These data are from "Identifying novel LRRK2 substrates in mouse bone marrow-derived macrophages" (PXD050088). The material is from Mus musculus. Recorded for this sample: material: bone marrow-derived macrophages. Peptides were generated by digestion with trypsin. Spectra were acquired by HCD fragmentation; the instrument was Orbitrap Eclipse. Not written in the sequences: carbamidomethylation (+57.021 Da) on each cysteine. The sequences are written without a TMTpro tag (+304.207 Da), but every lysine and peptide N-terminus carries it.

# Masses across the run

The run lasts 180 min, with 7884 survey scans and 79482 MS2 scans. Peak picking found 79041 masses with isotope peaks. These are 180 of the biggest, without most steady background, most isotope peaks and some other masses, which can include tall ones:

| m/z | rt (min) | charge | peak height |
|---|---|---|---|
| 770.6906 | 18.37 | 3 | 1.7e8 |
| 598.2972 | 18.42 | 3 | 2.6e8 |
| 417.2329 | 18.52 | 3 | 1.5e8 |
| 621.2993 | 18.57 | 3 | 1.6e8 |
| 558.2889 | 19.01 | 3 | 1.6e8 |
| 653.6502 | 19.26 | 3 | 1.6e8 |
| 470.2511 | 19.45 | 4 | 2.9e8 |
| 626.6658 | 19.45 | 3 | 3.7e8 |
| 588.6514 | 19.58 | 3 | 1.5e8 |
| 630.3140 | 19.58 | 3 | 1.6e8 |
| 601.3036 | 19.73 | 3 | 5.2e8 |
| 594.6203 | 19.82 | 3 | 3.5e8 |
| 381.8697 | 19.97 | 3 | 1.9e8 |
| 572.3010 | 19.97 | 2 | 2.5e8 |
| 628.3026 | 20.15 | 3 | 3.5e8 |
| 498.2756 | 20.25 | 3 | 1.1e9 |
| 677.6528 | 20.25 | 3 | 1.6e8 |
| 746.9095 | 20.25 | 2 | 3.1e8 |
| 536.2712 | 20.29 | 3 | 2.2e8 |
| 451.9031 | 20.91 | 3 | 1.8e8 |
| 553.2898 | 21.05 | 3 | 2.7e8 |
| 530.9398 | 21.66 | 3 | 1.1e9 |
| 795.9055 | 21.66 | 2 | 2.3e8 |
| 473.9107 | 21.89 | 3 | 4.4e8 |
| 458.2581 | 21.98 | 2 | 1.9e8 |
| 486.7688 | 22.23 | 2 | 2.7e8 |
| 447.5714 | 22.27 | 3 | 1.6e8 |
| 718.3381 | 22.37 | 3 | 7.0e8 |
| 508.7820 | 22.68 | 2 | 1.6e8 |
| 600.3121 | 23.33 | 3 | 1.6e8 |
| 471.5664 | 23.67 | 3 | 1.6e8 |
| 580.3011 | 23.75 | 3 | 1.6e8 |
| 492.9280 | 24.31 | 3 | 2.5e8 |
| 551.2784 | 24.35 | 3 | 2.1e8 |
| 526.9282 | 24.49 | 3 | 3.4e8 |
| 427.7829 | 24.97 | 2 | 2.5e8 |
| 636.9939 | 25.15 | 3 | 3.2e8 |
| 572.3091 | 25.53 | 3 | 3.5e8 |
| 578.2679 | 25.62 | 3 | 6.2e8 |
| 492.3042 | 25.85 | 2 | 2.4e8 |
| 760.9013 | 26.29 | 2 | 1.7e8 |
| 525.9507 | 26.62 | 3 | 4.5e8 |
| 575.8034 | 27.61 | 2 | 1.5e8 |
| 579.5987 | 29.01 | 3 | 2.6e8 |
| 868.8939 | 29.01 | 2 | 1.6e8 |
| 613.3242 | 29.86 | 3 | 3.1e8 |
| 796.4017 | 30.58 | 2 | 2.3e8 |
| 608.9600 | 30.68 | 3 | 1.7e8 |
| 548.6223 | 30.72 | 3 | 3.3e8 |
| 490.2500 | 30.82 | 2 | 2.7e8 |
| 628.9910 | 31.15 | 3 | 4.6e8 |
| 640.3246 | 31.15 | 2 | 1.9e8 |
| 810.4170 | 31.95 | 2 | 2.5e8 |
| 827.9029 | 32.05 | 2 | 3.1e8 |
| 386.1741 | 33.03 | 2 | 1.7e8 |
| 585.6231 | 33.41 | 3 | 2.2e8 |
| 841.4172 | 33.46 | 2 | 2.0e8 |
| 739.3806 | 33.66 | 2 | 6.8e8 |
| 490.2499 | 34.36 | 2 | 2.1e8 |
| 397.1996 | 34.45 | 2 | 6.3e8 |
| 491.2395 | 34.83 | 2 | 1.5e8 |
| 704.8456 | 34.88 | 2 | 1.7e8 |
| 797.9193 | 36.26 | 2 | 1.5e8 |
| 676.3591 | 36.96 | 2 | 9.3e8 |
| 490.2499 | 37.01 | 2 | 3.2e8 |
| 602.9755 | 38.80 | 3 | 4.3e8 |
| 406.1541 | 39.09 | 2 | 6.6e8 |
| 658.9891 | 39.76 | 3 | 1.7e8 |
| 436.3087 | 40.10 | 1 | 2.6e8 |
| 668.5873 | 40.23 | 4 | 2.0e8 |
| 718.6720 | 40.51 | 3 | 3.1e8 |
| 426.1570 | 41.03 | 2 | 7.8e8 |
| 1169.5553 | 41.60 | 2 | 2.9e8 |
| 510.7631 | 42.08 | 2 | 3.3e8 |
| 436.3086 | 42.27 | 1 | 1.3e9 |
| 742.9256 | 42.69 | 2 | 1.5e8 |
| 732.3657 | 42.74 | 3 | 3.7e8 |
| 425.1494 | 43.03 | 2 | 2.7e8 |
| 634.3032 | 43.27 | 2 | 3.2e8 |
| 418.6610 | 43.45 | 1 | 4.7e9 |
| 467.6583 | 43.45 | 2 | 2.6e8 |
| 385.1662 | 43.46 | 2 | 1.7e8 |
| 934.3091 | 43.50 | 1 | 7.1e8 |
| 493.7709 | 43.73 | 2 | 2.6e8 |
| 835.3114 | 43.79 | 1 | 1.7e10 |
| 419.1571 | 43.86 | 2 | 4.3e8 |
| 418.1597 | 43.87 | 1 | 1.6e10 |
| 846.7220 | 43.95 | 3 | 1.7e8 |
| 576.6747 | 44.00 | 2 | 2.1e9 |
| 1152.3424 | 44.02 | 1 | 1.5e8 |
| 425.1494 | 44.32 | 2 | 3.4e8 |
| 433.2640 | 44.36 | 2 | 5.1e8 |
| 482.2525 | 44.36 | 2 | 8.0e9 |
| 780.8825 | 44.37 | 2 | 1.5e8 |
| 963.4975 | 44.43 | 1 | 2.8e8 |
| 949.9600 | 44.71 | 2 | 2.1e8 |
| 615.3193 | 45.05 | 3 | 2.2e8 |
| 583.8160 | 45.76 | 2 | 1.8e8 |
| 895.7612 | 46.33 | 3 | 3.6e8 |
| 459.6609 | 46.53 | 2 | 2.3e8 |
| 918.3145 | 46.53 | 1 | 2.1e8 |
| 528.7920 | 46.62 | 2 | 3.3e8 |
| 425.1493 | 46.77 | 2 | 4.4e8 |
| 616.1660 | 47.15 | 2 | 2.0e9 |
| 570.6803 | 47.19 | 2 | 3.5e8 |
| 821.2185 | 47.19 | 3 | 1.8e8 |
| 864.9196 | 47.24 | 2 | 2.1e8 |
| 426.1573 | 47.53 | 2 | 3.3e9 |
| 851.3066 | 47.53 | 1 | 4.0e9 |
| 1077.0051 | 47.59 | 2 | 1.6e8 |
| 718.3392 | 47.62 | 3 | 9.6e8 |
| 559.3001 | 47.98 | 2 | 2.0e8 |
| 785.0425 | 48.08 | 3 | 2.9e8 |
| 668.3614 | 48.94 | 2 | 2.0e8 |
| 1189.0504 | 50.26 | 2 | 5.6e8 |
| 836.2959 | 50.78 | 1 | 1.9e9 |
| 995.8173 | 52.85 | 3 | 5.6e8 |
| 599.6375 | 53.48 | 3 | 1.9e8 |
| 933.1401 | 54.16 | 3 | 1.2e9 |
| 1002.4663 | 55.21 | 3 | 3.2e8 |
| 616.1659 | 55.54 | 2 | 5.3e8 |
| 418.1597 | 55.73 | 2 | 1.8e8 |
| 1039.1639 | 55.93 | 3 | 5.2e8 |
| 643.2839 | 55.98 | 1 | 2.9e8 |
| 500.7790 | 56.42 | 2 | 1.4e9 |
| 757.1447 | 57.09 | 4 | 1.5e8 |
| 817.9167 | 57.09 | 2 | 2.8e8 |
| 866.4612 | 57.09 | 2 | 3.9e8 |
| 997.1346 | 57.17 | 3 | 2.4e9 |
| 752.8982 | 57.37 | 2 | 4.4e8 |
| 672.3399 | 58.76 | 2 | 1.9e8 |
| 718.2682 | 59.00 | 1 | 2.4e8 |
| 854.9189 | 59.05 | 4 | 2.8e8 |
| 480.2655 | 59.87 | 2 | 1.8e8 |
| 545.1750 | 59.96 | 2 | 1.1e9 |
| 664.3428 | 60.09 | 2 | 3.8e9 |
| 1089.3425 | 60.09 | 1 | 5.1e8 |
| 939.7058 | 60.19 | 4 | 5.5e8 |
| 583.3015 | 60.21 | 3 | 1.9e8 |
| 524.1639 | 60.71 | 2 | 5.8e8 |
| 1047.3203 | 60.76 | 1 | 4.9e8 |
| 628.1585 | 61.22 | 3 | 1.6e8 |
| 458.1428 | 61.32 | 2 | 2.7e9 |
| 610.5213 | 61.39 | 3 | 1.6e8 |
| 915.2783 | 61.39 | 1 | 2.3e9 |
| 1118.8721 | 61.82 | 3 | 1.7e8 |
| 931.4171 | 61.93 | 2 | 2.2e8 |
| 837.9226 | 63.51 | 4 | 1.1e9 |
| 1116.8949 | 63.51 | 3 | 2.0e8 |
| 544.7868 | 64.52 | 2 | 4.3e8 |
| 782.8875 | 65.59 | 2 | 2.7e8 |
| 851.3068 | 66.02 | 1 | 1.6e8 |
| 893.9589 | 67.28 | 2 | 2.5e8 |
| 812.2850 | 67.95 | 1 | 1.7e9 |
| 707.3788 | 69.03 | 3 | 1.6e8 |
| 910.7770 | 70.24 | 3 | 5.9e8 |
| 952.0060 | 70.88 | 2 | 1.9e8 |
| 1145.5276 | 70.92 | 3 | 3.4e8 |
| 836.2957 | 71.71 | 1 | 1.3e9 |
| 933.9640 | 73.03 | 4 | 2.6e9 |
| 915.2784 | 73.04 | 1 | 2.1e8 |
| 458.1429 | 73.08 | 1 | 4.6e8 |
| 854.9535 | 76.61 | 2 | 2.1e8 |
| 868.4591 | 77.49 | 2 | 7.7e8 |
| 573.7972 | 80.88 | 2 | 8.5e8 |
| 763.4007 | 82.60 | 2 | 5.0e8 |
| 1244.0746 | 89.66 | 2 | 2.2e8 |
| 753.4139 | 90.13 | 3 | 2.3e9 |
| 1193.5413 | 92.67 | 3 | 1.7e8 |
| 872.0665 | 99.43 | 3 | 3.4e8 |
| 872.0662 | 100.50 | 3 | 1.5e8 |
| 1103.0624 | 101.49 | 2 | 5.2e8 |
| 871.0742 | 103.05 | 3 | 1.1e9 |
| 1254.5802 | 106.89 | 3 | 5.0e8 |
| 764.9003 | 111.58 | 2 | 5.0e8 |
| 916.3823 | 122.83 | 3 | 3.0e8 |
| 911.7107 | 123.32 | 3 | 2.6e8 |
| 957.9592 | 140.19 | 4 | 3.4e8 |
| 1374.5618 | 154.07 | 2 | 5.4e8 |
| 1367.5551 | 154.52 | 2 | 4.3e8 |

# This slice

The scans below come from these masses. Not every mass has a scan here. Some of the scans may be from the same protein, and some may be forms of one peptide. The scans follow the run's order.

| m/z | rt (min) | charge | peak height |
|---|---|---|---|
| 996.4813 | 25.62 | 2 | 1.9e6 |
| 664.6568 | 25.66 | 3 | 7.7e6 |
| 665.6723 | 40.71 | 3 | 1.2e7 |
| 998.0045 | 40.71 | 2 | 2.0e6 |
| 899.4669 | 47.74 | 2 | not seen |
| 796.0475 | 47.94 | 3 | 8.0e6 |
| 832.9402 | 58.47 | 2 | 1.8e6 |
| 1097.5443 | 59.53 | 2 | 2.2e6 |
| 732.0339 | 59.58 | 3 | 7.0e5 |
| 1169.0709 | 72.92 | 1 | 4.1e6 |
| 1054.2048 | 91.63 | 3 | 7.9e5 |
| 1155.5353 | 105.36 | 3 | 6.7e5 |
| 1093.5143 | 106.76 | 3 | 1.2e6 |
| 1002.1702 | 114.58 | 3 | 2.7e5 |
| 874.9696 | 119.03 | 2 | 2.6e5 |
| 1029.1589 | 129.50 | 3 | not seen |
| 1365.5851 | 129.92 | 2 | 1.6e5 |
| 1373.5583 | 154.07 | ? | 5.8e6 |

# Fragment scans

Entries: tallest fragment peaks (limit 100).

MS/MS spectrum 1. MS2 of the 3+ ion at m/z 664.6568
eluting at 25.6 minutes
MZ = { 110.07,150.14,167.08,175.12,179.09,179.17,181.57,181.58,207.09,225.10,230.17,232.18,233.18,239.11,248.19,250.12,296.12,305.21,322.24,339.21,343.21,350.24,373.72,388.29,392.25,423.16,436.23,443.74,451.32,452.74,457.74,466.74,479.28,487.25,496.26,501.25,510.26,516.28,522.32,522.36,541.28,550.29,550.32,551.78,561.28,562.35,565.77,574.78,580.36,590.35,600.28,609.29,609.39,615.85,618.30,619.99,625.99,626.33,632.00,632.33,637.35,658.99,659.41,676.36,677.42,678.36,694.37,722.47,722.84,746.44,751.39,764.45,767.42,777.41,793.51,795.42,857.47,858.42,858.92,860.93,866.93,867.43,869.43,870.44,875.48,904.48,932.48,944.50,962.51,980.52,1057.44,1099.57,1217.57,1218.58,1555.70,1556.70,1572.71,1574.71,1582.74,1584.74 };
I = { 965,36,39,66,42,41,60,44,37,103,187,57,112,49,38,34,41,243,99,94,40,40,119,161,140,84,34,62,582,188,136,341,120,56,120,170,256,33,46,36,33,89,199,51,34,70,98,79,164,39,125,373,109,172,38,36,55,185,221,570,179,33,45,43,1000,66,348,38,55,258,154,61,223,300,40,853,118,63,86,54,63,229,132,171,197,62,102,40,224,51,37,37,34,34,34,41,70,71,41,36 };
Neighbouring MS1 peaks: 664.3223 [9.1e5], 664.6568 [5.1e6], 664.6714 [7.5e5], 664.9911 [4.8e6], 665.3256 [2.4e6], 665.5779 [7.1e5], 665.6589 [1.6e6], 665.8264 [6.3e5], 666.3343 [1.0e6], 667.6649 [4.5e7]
Proposed sequence: SSASGTHSES[Phospho]PEK 0.95
Fragment ions: imm H at 110.07, int. HS-H2O at 207.09, int. HS at 225.10, int. TH at 239.11, whole tag at 305.21, y3^2 at 339.21, y4-H3PO4^2 at 373.72, b1 at 392.25, y1 at 451.32, b7-H2O^2 at 457.74, b7^2 at 466.74, b2 at 479.28, b8-H2O^2 at 501.25, b8^2 at 510.26, a3 at 522.32, y7-H3PO4^2 at 550.29, b3 at 550.32, y2-H2O at 562.35, b9-H2O^2 at 565.77, b9^2 at 574.78, y2 at 580.36, b10-H3PO4^2 at 609.29, prec-H3PO4^3 at 632.00, b4 at 637.35, y3-H2O at 659.41, b5-H2O at 676.36, y3 at 677.42, b5 at 694.37, y4-H3PO4 at 746.44, a6 at 767.42, b6-H2O at 777.41, b6 at 795.42, y5-H3PO4 at 875.48, a7 at 904.48, b7 at 932.48, y6-H3PO4 at 962.51, y7-H3PO4 at 1099.57, b10-H3PO4 at 1217.57, b10-H3PO4 iso1 at 1218.58

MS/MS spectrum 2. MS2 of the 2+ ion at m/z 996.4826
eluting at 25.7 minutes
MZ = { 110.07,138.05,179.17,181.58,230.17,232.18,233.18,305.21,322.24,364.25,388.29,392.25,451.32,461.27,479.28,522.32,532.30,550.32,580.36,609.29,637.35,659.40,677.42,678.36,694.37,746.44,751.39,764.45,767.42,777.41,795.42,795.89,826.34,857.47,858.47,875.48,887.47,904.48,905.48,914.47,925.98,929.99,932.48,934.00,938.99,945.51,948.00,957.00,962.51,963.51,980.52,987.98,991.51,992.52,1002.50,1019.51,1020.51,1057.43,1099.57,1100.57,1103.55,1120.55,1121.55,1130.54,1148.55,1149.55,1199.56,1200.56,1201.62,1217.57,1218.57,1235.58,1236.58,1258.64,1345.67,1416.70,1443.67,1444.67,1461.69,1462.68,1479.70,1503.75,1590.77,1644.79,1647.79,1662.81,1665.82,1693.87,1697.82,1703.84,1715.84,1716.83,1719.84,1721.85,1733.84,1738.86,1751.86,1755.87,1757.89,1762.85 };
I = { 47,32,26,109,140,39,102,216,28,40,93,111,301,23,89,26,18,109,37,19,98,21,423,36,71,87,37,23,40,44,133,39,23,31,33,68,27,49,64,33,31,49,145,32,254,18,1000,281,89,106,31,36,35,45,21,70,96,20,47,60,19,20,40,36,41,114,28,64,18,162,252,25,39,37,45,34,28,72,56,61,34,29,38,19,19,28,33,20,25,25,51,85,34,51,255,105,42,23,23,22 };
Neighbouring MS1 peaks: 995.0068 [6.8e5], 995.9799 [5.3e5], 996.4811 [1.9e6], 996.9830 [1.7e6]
Same neutral mass as scan 1, at another charge and at about the same time. The peaks in common include that scan's b3, b4, b5, b6, b7, y1, y2 and y3.
Proposed sequence: SSASGTHSES[Phospho]PEK 0.99
Fragment ions: imm H at 110.07, whole tag at 305.21, a1 at 364.25, b1 at 392.25, y1 at 451.32, b2-H2O at 461.27, b2 at 479.28, a3 at 522.32, b3-H2O at 532.30, b3 at 550.32, y2 at 580.36, b10-H3PO4^2 at 609.29, b4 at 637.35, y3-H2O at 659.40, y3 at 677.42, b5 at 694.37, y4-H3PO4 at 746.44, a6 at 767.42, b6-H2O at 777.41, b6 at 795.42, y5-H3PO4 at 875.48, a7 at 904.48, b7-H2O at 914.47, b7 at 932.48, y6-H3PO4 at 962.51, y6-H3PO4 iso1 at 963.51, prec-NH3^2 at 987.98, a8 at 991.51, b8 at 1019.51, y7-H3PO4 at 1099.57, y7-H3PO4 iso1 at 1100.57, a9 at 1120.55, b9-H2O at 1130.54, b9 at 1148.55, b10-H3PO4 at 1217.57, b12-H3PO4 at 1443.67

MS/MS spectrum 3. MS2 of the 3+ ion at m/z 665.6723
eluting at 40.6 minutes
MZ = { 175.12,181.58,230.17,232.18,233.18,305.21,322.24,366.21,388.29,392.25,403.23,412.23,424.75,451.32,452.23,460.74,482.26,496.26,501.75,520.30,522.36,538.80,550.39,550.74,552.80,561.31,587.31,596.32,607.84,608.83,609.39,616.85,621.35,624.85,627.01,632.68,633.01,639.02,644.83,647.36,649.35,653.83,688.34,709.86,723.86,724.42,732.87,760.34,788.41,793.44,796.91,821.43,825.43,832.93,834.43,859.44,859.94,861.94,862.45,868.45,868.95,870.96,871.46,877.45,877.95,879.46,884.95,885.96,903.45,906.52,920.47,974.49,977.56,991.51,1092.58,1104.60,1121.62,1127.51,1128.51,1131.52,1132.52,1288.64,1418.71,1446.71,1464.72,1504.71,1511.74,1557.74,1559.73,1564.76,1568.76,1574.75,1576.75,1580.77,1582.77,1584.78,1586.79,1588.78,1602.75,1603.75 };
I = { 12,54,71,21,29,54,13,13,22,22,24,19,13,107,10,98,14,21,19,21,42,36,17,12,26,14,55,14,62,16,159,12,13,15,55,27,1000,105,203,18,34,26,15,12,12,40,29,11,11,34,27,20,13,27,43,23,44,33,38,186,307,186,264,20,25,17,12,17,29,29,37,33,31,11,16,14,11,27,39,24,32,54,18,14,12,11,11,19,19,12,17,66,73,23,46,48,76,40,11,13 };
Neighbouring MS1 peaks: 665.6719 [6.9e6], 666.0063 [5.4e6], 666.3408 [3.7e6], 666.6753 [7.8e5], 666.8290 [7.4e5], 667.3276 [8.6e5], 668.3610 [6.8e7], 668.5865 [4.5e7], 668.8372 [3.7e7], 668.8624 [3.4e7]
Proposed sequence: SQERDALS[Phospho]DSAK 0.99
Fragment ions: whole tag at 305.21, b1 at 392.25, b4^2 at 403.23, y1 at 451.32, b5-NH3^2 at 452.23, b5^2 at 460.74, b6^2 at 496.26, b2 at 520.30, y2 at 522.36, b7^2 at 552.80, b8-H3PO4^2 at 587.31, y3 at 609.39, a3 at 621.35, y9-H3PO4^2 at 624.85, prec-H3PO4^3 at 633.01, b9-H3PO4^2 at 644.83, b3 at 649.35, b10-H3PO4^2 at 688.34, b11-H3PO4^2 at 723.86, y4 at 724.42, y5-H3PO4 at 793.44, b5-NH3 at 903.45, y6-H3PO4 at 906.52, b5 at 920.47, b6-NH3 at 974.49, y7-H3PO4 at 977.56, b6 at 991.51, y8-H3PO4 at 1092.58, b7 at 1104.60, b9-H3PO4 at 1288.64, b11-H3PO4 at 1446.71, y11 at 1603.75

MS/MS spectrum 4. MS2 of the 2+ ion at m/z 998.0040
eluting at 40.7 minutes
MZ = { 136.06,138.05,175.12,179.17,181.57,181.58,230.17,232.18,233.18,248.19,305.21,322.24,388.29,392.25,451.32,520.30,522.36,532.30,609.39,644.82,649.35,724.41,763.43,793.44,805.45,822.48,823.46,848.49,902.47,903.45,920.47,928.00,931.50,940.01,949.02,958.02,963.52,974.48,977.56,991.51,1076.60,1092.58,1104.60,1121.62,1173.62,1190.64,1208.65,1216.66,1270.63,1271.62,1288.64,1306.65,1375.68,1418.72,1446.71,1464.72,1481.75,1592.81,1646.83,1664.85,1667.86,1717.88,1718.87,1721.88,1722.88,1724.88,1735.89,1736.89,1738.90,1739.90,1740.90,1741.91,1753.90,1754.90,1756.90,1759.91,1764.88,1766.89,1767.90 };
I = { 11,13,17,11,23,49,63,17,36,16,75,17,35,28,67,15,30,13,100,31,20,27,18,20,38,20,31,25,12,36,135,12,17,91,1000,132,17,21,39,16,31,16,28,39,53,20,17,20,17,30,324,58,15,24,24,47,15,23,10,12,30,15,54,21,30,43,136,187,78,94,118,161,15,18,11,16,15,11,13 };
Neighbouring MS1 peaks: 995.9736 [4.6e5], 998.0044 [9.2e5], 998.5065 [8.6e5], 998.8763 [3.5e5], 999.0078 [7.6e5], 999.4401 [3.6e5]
Same neutral mass as scan 3, at another charge and at about the same time. Shared peaks include that scan's b3, b5, b6, b7, y1, y2, y3 and y4.
Proposed sequence: SQERDALS[Phospho]DSAK 0.99
Fragment ions: whole tag at 305.21, b1 at 392.25, y1 at 451.32, b2 at 520.30, y2 at 522.36, y3 at 609.39, b9-H3PO4^2 at 644.82, b3 at 649.35, y4 at 724.41, y5-H3PO4 at 793.44, b4 at 805.45, b5-H2O at 902.47, b5-NH3 at 903.45, b5 at 920.47, prec-H3PO4^2 at 949.02, a6 at 963.52, b6-NH3 at 974.48, y7-H3PO4 at 977.56, b6 at 991.51, a7 at 1076.60, y8-H3PO4 at 1092.58, b7 at 1104.60, b8-H3PO4 at 1173.62, b9-H3PO4 at 1288.64, b10-H3PO4 at 1375.68, b11-H3PO4 at 1446.71

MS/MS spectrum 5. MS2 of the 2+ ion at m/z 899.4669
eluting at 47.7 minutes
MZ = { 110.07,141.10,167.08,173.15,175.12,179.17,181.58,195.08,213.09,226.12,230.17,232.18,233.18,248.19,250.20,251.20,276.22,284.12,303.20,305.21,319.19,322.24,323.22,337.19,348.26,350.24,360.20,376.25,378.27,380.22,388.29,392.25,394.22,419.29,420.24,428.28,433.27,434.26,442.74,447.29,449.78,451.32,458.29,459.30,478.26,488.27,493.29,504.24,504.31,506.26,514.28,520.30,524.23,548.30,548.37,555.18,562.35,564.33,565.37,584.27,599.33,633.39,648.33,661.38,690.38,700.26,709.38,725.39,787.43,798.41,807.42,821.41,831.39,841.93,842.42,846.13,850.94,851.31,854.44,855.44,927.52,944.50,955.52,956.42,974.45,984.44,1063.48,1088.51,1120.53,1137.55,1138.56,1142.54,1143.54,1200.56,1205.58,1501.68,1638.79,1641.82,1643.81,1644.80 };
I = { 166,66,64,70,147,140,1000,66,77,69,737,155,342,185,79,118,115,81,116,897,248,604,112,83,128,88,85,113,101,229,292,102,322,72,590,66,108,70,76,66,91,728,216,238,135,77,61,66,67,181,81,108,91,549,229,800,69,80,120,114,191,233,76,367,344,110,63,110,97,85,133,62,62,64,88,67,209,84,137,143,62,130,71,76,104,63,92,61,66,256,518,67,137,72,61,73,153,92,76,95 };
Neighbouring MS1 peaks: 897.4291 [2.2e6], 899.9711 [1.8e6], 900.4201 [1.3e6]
Proposed sequence: DQLPADECNK 0.98
Fragment ions: int. PAD at 284.12, whole tag at 305.21, a1 at 392.25, b1 at 420.24, y1 at 451.32, a2 at 520.30, b2 at 548.30, y2 at 565.37, a3 at 633.39, b3 at 661.38, y3 at 725.39, y4 at 854.44, y4 iso1 at 855.44, b6 at 944.50, y7-NH3 at 1120.53, y7 at 1137.55

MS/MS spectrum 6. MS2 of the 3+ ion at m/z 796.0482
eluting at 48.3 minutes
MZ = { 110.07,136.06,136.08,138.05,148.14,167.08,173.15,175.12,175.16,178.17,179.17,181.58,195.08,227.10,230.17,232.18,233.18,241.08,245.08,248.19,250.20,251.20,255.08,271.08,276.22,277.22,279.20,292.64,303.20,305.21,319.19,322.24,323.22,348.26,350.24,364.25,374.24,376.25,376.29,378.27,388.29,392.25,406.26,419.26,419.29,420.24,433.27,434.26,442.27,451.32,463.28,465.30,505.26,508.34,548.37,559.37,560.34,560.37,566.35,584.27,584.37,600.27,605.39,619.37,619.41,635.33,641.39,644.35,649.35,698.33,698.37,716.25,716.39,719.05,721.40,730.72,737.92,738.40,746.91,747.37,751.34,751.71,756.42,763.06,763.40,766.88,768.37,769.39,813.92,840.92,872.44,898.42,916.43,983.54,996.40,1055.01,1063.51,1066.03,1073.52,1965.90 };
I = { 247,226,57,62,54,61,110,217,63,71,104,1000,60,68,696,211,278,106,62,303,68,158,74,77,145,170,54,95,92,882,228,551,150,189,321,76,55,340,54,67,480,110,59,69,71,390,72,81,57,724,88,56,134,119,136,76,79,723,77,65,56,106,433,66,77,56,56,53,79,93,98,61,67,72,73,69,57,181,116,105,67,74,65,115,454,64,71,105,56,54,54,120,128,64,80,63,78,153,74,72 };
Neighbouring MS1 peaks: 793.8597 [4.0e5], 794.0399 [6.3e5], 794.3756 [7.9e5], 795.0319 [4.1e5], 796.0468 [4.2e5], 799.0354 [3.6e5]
Proposed sequence: N[Deamidated]GS[Phospho]DDDDDEKPGK via the M+1 peak 0.40; else something else 0.60
Fragment ions: y3^2 at 303.20, whole tag at 305.21, a1 at 392.25, b1 at 420.24, y1 at 451.32, y2 at 508.34, y3 at 605.39, y6^2 at 641.39, y8^2 at 756.42, prec-H3PO4^3 at 763.06, prec-H3PO4^3 iso1 at 763.40, y9^2 at 813.92, y12 at 1965.90

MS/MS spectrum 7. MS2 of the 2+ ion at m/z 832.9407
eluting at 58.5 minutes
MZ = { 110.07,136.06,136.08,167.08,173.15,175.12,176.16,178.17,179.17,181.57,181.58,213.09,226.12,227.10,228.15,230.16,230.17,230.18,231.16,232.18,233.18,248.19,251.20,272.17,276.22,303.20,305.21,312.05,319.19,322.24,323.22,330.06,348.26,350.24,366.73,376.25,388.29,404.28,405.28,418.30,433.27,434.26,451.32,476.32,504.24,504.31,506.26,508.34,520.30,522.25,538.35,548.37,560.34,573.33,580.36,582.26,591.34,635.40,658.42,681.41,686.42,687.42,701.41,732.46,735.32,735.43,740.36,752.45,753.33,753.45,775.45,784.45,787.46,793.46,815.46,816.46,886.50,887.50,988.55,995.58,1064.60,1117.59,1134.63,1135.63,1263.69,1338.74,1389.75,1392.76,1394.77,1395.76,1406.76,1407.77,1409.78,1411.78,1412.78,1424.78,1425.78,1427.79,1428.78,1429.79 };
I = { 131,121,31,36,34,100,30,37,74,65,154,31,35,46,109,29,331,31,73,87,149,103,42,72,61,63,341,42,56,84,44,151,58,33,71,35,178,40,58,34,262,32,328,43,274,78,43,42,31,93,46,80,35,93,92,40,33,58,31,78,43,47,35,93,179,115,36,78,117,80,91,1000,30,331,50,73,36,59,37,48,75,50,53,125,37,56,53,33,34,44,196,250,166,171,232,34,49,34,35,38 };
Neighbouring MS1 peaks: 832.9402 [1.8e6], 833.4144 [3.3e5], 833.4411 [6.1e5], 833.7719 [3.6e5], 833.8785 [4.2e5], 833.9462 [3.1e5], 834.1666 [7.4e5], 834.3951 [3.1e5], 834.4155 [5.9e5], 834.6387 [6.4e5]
Proposed sequence: QAS[Phospho]LEATEK 0.90
Fragment ions: whole tag at 305.21, a1 at 405.28, b1 at 433.27, y1 at 451.32, a2 at 476.32, b2 at 504.31, b3-H3PO4 at 573.33, y2 at 580.36, y3 at 681.41, b4-H3PO4 at 686.42, y4 at 752.45, b5-H3PO4 at 815.46, b6-H3PO4 at 886.50, y8-H3PO4 at 1134.63

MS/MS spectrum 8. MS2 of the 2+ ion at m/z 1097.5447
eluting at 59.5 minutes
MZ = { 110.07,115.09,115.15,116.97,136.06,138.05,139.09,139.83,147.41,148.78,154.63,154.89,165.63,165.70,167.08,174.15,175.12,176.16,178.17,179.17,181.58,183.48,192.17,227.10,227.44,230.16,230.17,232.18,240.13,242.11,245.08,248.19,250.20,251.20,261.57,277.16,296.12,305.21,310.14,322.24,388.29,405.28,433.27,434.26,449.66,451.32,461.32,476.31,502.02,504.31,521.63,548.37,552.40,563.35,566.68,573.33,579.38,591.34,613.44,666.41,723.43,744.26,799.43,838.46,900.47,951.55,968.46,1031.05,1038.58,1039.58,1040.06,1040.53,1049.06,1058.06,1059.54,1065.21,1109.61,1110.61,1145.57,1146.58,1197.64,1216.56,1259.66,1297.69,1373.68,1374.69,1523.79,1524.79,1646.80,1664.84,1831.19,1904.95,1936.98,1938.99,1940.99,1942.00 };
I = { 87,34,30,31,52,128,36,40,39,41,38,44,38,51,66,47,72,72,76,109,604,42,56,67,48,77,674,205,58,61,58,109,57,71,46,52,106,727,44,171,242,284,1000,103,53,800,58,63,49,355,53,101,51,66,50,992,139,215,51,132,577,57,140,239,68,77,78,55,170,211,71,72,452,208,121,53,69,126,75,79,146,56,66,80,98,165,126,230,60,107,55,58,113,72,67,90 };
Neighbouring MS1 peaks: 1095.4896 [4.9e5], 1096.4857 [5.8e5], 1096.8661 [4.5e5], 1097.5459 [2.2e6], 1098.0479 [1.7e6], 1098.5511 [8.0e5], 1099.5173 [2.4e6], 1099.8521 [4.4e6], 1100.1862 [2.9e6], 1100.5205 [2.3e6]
Proposed sequence: QAS[Phospho]PETSASLDGSQK 0.99
Fragment ions: whole tag at 305.21, a1 at 405.28, b1 at 433.27, y1 at 451.32, a2 at 476.31, b2 at 504.31, b3-H3PO4 at 573.33, y2 at 579.38, y3 at 666.41, y4 at 723.43, b5-H3PO4 at 799.43, y5 at 838.46, b6-H3PO4 at 900.47, y6 at 951.55, y7 at 1038.58, y7 iso1 at 1039.58, y8 at 1109.61, b9-H3PO4 at 1145.57, b9-H3PO4 iso1 at 1146.58, y10 at 1297.69, b11-H3PO4 at 1373.68, b11-H3PO4 iso1 at 1374.69, y12 at 1523.79, y12 iso1 at 1524.79

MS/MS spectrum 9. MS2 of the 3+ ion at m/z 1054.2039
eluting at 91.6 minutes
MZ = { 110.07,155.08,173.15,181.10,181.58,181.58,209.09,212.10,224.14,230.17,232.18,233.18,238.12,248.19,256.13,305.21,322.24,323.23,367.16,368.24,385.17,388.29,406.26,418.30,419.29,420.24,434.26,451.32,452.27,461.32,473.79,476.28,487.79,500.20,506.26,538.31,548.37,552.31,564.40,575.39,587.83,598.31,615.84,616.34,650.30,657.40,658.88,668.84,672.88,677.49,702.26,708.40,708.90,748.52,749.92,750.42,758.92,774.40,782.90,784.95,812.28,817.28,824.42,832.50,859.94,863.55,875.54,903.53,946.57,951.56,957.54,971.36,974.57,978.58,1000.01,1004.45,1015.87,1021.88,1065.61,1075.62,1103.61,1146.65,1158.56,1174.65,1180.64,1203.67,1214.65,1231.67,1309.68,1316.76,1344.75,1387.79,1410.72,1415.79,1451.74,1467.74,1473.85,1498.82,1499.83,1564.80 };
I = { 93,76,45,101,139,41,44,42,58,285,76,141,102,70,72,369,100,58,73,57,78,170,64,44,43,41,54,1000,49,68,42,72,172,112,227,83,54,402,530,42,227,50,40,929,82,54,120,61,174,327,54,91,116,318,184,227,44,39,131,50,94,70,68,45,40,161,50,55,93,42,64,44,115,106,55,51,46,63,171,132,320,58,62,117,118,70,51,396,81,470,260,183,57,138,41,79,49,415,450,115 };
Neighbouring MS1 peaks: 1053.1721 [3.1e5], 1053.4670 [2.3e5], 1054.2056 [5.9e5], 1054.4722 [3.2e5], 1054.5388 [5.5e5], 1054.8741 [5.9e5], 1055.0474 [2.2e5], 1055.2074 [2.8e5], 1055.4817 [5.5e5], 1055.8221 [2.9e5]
Proposed sequence: RAAAASAAEAGIAT[Phospho]PGTEDSDDALLK 0.99
Fragment ions: int. PG at 155.08, int. PGT-H2O at 238.12, int. PGT at 256.13, whole tag at 305.21, int. PGTE at 385.17, y1 at 451.32, b7^2 at 452.27, b1 at 461.32, b8^2 at 487.79, int. PGTED at 500.20, b9^2 at 552.31, y2 at 564.40, a3 at 575.39, b10^2 at 587.83, b11^2 at 616.34, b4-NH3 at 657.40, b12^2 at 672.88, y3 at 677.49, b13^2 at 708.40, b13^2 iso1 at 708.90, y4 at 748.52, b14-H3PO4^2 at 749.92, b14-H3PO4^2 iso1 at 750.42, y12-NH3^2 at 774.40, y12^2 at 782.90, y13-H3PO4^2 at 824.42, b6 at 832.50, y14-H3PO4^2 at 859.94, y5 at 863.55, a7 at 875.54, b7 at 903.53, a8 at 946.57, b8-NH3 at 957.54, b8 at 974.57, y6 at 978.58, y7 at 1065.61, a9 at 1075.62, b9 at 1103.61, a10 at 1146.65, b10 at 1174.65, y8 at 1180.64, a11 at 1203.67, b11-NH3 at 1214.65, b11 at 1231.67, y9 at 1309.68, a12 at 1316.76, b12 at 1344.75, a13 at 1387.79, y10 at 1410.72, b13 at 1415.79, y11 at 1467.74, b14-H3PO4 at 1498.82, b14-H3PO4 iso1 at 1499.83, y12 at 1564.80

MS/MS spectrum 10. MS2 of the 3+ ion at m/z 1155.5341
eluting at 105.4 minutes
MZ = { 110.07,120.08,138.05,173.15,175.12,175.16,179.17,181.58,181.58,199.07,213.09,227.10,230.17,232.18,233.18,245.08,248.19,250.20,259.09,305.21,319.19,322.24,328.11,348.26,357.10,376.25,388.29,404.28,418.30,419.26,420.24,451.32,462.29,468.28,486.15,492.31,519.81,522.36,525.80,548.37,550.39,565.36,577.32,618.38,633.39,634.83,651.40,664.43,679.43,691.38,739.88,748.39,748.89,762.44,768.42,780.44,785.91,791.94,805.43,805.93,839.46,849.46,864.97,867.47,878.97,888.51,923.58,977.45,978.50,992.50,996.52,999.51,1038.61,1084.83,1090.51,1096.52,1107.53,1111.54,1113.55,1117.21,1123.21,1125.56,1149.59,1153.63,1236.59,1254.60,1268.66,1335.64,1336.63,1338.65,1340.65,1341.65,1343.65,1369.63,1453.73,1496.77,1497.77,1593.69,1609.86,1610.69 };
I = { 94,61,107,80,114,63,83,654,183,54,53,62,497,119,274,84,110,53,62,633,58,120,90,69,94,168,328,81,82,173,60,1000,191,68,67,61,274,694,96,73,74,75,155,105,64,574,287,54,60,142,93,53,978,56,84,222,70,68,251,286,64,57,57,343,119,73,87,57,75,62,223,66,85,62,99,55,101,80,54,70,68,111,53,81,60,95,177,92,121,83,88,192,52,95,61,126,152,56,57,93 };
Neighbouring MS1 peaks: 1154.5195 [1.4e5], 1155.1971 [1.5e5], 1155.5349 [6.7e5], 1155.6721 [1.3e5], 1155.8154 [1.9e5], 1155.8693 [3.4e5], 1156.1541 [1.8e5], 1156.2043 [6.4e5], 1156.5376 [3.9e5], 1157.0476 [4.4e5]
Proposed sequence: AKDDDDIDLFGS[Phospho]DDEEESEEAK 0.99
Fragment ions: imm F at 120.08, int. DE at 245.08, int. EE at 259.09, whole tag at 305.21, a1 at 348.26, b1 at 376.25, y1 at 451.32, b3^2 at 462.29, b4^2 at 519.81, y2 at 522.36, b5^2 at 577.32, y3-H2O at 633.39, b6^2 at 634.83, y3 at 651.40, b7^2 at 691.38, b8-H2O^2 at 739.88, b8^2 at 748.89, y4-H2O at 762.44, y4 at 780.44, b9^2 at 805.43, b9^2 iso1 at 805.93, y5-H2O at 849.46, y5 at 867.47, b10^2 at 878.97, b3 at 923.58, y6-H2O at 978.50, y6 at 996.52, b13-H3PO4^2 at 999.51, b4 at 1038.61, y7 at 1125.56, b5 at 1153.63, y8-H2O at 1236.59, y8 at 1254.60, b6 at 1268.66, y9 at 1369.63, b8 at 1496.77, b8 iso1 at 1497.77, b9 at 1609.86, y12-H3PO4 at 1610.69

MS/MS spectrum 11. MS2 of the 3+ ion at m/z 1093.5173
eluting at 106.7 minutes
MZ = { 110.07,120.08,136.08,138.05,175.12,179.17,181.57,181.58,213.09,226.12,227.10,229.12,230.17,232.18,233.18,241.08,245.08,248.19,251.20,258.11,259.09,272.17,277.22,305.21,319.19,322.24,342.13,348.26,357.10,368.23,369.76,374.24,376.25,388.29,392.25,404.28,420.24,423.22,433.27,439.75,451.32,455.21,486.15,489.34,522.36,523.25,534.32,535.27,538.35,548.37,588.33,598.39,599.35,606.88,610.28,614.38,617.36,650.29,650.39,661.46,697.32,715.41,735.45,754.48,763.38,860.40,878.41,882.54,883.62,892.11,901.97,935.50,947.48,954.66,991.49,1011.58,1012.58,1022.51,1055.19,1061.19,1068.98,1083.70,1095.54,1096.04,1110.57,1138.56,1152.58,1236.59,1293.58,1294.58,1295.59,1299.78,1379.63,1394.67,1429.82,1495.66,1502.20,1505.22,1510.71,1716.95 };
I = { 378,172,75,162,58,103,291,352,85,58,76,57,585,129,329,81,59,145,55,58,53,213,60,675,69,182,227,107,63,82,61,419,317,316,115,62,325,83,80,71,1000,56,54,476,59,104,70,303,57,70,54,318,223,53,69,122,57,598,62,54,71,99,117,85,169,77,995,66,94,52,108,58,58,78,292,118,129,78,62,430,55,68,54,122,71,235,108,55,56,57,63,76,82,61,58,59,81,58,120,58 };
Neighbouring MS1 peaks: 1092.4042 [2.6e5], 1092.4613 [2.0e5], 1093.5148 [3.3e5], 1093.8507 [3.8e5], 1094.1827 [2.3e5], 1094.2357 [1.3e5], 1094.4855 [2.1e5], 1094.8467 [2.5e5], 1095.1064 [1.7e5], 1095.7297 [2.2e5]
Proposed sequence: DDDIDLFGS[Phospho]DDEEESEEAKK 0.98
Fragment ions: imm F at 120.08, whole tag at 305.21, a1 at 392.25, b1 at 420.24, y1 at 451.32, b2 at 535.27, y5^2 at 606.88, b3 at 650.29, y6^2 at 650.39, b4 at 763.38, b5-H2O at 860.40, b5 at 878.41, y2 at 883.62, y3 at 954.66, b6 at 991.49, y4 at 1083.70, y14-H3PO4^2 at 1095.54, y14-H3PO4^2 iso1 at 1096.04, a7 at 1110.57, b7 at 1138.56, y6 at 1299.78, b10-H3PO4 at 1379.63

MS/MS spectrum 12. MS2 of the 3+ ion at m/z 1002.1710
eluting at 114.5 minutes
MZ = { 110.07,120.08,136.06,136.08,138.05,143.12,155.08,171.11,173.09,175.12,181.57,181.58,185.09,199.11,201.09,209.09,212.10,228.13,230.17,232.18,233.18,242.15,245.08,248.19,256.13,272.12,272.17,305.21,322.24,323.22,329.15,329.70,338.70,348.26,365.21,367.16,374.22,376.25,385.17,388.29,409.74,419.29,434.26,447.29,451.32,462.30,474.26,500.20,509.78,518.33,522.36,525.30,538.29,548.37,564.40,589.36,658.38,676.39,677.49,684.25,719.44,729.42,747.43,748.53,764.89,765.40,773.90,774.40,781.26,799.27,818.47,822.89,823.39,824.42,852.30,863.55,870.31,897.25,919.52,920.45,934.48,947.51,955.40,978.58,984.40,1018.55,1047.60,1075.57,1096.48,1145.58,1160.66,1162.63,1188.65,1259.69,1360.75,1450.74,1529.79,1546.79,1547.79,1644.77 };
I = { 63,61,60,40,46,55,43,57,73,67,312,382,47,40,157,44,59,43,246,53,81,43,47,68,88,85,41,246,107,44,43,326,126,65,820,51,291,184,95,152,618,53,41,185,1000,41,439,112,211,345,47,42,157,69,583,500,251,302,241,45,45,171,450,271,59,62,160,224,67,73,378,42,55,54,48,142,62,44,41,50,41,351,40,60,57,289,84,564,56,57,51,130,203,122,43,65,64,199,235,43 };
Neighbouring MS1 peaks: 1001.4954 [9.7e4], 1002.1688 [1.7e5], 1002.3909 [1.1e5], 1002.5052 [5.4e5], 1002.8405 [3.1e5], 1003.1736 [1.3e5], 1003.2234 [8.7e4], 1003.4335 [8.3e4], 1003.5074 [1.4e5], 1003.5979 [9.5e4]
Compared with scan 9, the neutral mass is about 156.10 Da lighter. Shared peaks include that scan's y1, y2, y3, y4, y5 and y6. Moved by the same mass: that scan's b6 to 676.39 (b5 here), b7 to 747.43 (b6 here), b8 to 818.47 (b7 here), b9 to 947.51 (b8 here), b10 to 1018.55 (b9 here).
Proposed sequence: AAAASAAEAGIATPGTEDS[Phospho]DDALLK 0.99
Fragment ions: int. GI-CO at 143.12, int. PG at 155.08, int. GI at 171.11, int. AT at 173.09, int. TP at 199.11, int. AE at 201.09, int. AGI at 242.15, int. ED at 245.08, int. TPG at 256.13, int. AAE at 272.12, whole tag at 305.21, int. AEAG at 329.15, a1 at 348.26, b1 at 376.25, int. PGTE at 385.17, a2 at 419.29, b2 at 447.29, y1 at 451.32, int. PGTED at 500.20, b3 at 518.33, y2 at 564.40, b4 at 589.36, b5-H2O at 658.38, b5 at 676.39, y3 at 677.49, a6 at 719.44, b6-H2O at 729.42, b6 at 747.43, y4 at 748.53, y12-H3PO4^2 at 773.90, y12-H3PO4^2 iso1 at 774.40, b7 at 818.47, y12^2 at 822.89, y12^2 iso1 at 823.39, y13-H3PO4^2 at 824.42, y5 at 863.55, a8 at 919.52, b8 at 947.51, y6 at 978.58, b9 at 1018.55, y7-H3PO4 at 1047.60, b10 at 1075.57, y7 at 1145.58, a11 at 1160.66, y8-H3PO4 at 1162.63, b11 at 1188.65, b12 at 1259.69, b13 at 1360.75, y12-H3PO4 at 1546.79, y12-H3PO4 iso1 at 1547.79, y12 at 1644.77

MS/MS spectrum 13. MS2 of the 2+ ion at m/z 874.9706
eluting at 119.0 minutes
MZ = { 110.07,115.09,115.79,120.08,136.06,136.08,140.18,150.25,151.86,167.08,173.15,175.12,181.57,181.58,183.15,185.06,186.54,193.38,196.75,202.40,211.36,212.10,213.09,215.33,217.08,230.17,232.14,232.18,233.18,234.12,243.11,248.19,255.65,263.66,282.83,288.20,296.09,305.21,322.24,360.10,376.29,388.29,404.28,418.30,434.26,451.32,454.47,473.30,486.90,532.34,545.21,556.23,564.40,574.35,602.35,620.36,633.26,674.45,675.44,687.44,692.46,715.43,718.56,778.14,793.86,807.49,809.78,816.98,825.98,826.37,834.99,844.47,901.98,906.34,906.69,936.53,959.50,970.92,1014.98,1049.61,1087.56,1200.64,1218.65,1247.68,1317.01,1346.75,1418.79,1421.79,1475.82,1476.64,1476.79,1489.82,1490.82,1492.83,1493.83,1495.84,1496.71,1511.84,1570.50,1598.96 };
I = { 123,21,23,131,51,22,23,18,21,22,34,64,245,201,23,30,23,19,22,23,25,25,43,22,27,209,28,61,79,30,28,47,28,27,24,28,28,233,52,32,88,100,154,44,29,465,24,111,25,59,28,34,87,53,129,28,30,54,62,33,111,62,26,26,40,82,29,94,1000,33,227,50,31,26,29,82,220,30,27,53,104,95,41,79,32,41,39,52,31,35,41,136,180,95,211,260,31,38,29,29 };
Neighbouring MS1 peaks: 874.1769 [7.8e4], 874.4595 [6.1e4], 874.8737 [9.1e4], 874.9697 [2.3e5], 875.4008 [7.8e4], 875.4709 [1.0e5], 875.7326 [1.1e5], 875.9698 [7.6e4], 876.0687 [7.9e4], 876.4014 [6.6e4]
Proposed sequence: VS[Phospho]EIEDQLK 0.99
Fragment ions: whole tag at 305.21, a1 at 376.29, b1 at 404.28, y1 at 451.32, b2-H3PO4 at 473.30, y2 at 564.40, b3-H3PO4 at 602.35, y3-H2O at 674.45, y3-NH3 at 675.44, y3 at 692.46, b4-H3PO4 at 715.43, y4 at 807.49, prec-H3PO4^2 at 825.98, b5-H3PO4 at 844.47, y5 at 936.53, b6-H3PO4 at 959.50, y6 at 1049.61, b7-H3PO4 at 1087.56, b8-H3PO4 at 1200.64, y8-H3PO4 at 1247.68

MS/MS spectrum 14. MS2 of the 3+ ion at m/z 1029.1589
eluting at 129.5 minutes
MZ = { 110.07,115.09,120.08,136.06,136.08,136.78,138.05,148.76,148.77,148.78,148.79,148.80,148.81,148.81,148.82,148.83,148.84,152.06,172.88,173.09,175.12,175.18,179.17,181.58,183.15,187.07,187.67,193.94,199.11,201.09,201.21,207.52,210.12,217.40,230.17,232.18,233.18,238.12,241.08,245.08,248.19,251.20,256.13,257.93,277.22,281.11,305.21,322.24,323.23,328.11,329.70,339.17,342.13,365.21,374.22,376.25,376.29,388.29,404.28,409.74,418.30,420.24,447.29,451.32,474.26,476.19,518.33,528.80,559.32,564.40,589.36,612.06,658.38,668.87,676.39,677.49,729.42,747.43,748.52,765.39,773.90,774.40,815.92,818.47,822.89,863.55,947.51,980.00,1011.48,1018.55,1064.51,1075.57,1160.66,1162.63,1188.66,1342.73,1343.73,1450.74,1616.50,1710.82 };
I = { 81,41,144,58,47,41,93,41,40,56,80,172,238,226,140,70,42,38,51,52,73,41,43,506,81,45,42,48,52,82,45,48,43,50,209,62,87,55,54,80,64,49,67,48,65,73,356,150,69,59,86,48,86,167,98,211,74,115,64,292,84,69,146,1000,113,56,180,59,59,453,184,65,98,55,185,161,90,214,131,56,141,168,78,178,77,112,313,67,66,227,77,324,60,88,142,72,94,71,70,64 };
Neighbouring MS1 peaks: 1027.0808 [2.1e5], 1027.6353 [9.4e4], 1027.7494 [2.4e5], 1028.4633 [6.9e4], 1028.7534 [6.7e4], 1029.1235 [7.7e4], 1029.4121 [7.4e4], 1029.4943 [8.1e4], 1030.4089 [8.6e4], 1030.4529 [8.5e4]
Proposed sequence: AAAASAAEAGIAT[Phospho]PGTEDS[Phospho]DDALLK via the M+1 peak 0.85; else AAAASAAEAGIAT[Phospho]PGT[Phospho]EDSDDALLK via the M+1 peak 0.15
Fragment ions (first sequence): int. AE-CO at 173.09, int. DA at 187.07, int. AE at 201.09, int. PGT-H2O at 238.12, int. ED at 245.08, int. PGT at 256.13, whole tag at 305.21, b1 at 376.25, b2 at 447.29, y1 at 451.32, b3 at 518.33, y2 at 564.40, b4 at 589.36, b5-H2O at 658.38, b5 at 676.39, y3 at 677.49, b6-H2O at 729.42, b6 at 747.43, y4 at 748.52, y12-H3PO4^2 at 773.90, y12-H3PO4^2 iso1 at 774.40, b7 at 818.47, y12^2 at 822.89, y5 at 863.55, b8 at 947.51, b9 at 1018.55, b10 at 1075.57, a11 at 1160.66, y8-H3PO4 at 1162.63, b11 at 1188.66, b13-H3PO4 at 1342.73, b13-H3PO4 iso1 at 1343.73

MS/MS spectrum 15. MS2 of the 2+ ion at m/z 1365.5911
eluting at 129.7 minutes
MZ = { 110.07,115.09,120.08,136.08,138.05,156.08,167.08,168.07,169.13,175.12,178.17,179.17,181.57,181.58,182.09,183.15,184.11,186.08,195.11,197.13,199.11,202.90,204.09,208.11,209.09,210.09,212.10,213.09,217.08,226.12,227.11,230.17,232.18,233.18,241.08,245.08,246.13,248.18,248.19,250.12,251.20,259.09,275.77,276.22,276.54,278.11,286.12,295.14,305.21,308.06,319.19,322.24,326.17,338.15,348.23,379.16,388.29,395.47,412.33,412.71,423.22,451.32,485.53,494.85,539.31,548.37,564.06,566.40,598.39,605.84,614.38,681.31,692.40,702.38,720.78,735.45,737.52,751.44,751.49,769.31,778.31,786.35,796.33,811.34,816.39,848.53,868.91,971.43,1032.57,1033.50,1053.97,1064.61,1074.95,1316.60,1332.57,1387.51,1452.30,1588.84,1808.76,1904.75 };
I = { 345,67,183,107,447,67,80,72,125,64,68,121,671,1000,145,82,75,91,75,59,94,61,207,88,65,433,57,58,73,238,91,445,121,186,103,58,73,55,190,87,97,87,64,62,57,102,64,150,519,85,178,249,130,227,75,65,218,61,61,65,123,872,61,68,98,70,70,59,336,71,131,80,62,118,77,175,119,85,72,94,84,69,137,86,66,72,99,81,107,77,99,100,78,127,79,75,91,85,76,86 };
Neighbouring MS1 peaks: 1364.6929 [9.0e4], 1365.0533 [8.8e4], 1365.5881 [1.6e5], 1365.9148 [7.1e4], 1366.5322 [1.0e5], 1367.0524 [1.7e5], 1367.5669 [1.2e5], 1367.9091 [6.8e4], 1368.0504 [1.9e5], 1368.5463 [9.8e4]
Proposed sequence: no peptide assigned

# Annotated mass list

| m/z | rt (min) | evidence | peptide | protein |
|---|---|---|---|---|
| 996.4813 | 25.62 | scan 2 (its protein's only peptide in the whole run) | SSASGTHSES[Phospho]PEK | Sde2 (rests on one peptide) |
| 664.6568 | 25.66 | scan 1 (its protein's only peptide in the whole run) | SSASGTHSES[Phospho]PEK | Sde2 (rests on one peptide) |
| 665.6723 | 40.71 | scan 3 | SQERDALS[Phospho]DSAK | Golgb1 |
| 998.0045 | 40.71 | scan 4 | SQERDALS[Phospho]DSAK | Golgb1 |
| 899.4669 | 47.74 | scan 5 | DQLPADECNK | Hspa9 |
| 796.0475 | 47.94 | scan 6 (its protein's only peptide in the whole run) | N[Deamidated]GS[Phospho]DDDDDEKPGK via the M+1 peak (only a guess) | Ubn2, if the peptide is right (rests on one peptide) |
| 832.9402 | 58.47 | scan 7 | QAS[Phospho]LEATEK | Golgb1 |
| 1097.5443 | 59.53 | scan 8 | QAS[Phospho]PETSASLDGSQK | Golgb1 |
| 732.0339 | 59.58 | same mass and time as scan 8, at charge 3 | QAS[Phospho]PETSASLDGSQK | Golgb1 |
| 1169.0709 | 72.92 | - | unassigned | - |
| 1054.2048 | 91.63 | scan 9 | RAAAASAAEAGIAT[Phospho]PGTEDSDDALLK | Psmd4 |
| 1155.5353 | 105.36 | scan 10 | AKDDDDIDLFGS[Phospho]DDEEESEEAK | Eef1b |
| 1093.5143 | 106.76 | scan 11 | DDDIDLFGS[Phospho]DDEEESEEAKK | Eef1b |
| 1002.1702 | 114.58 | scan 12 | AAAASAAEAGIATPGTEDS[Phospho]DDALLK | Psmd4 |
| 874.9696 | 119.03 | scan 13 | VS[Phospho]EIEDQLK | Golgb1 |
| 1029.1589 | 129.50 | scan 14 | AAAASAAEAGIAT[Phospho]PGTEDS[Phospho]DDALLK via the M+1 peak (site uncertain) | Psmd4 |
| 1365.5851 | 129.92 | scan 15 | unassigned | - |
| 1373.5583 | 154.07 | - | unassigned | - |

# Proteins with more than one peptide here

- Scans 3, 4, 7, 8 and 13: 4 peptides of Golgb1 protein (Golgb1, B2RWW2). These scans cover residues 1758-1766, 1785-1796, 2654-2662 and 2987-3001 of its 3238 residues.
- Scans 9, 12 and 14: 2 peptides of 26S proteasome non-ATPase regulatory subunit 4 (Psmd4, O35226). These scans cover residues 237-262 of its 376 residues.
- Scans 10 and 11: 2 peptides of Elongation factor 1-beta (Eef1b, O70251). These scans cover residues 95-117 of its 225 residues.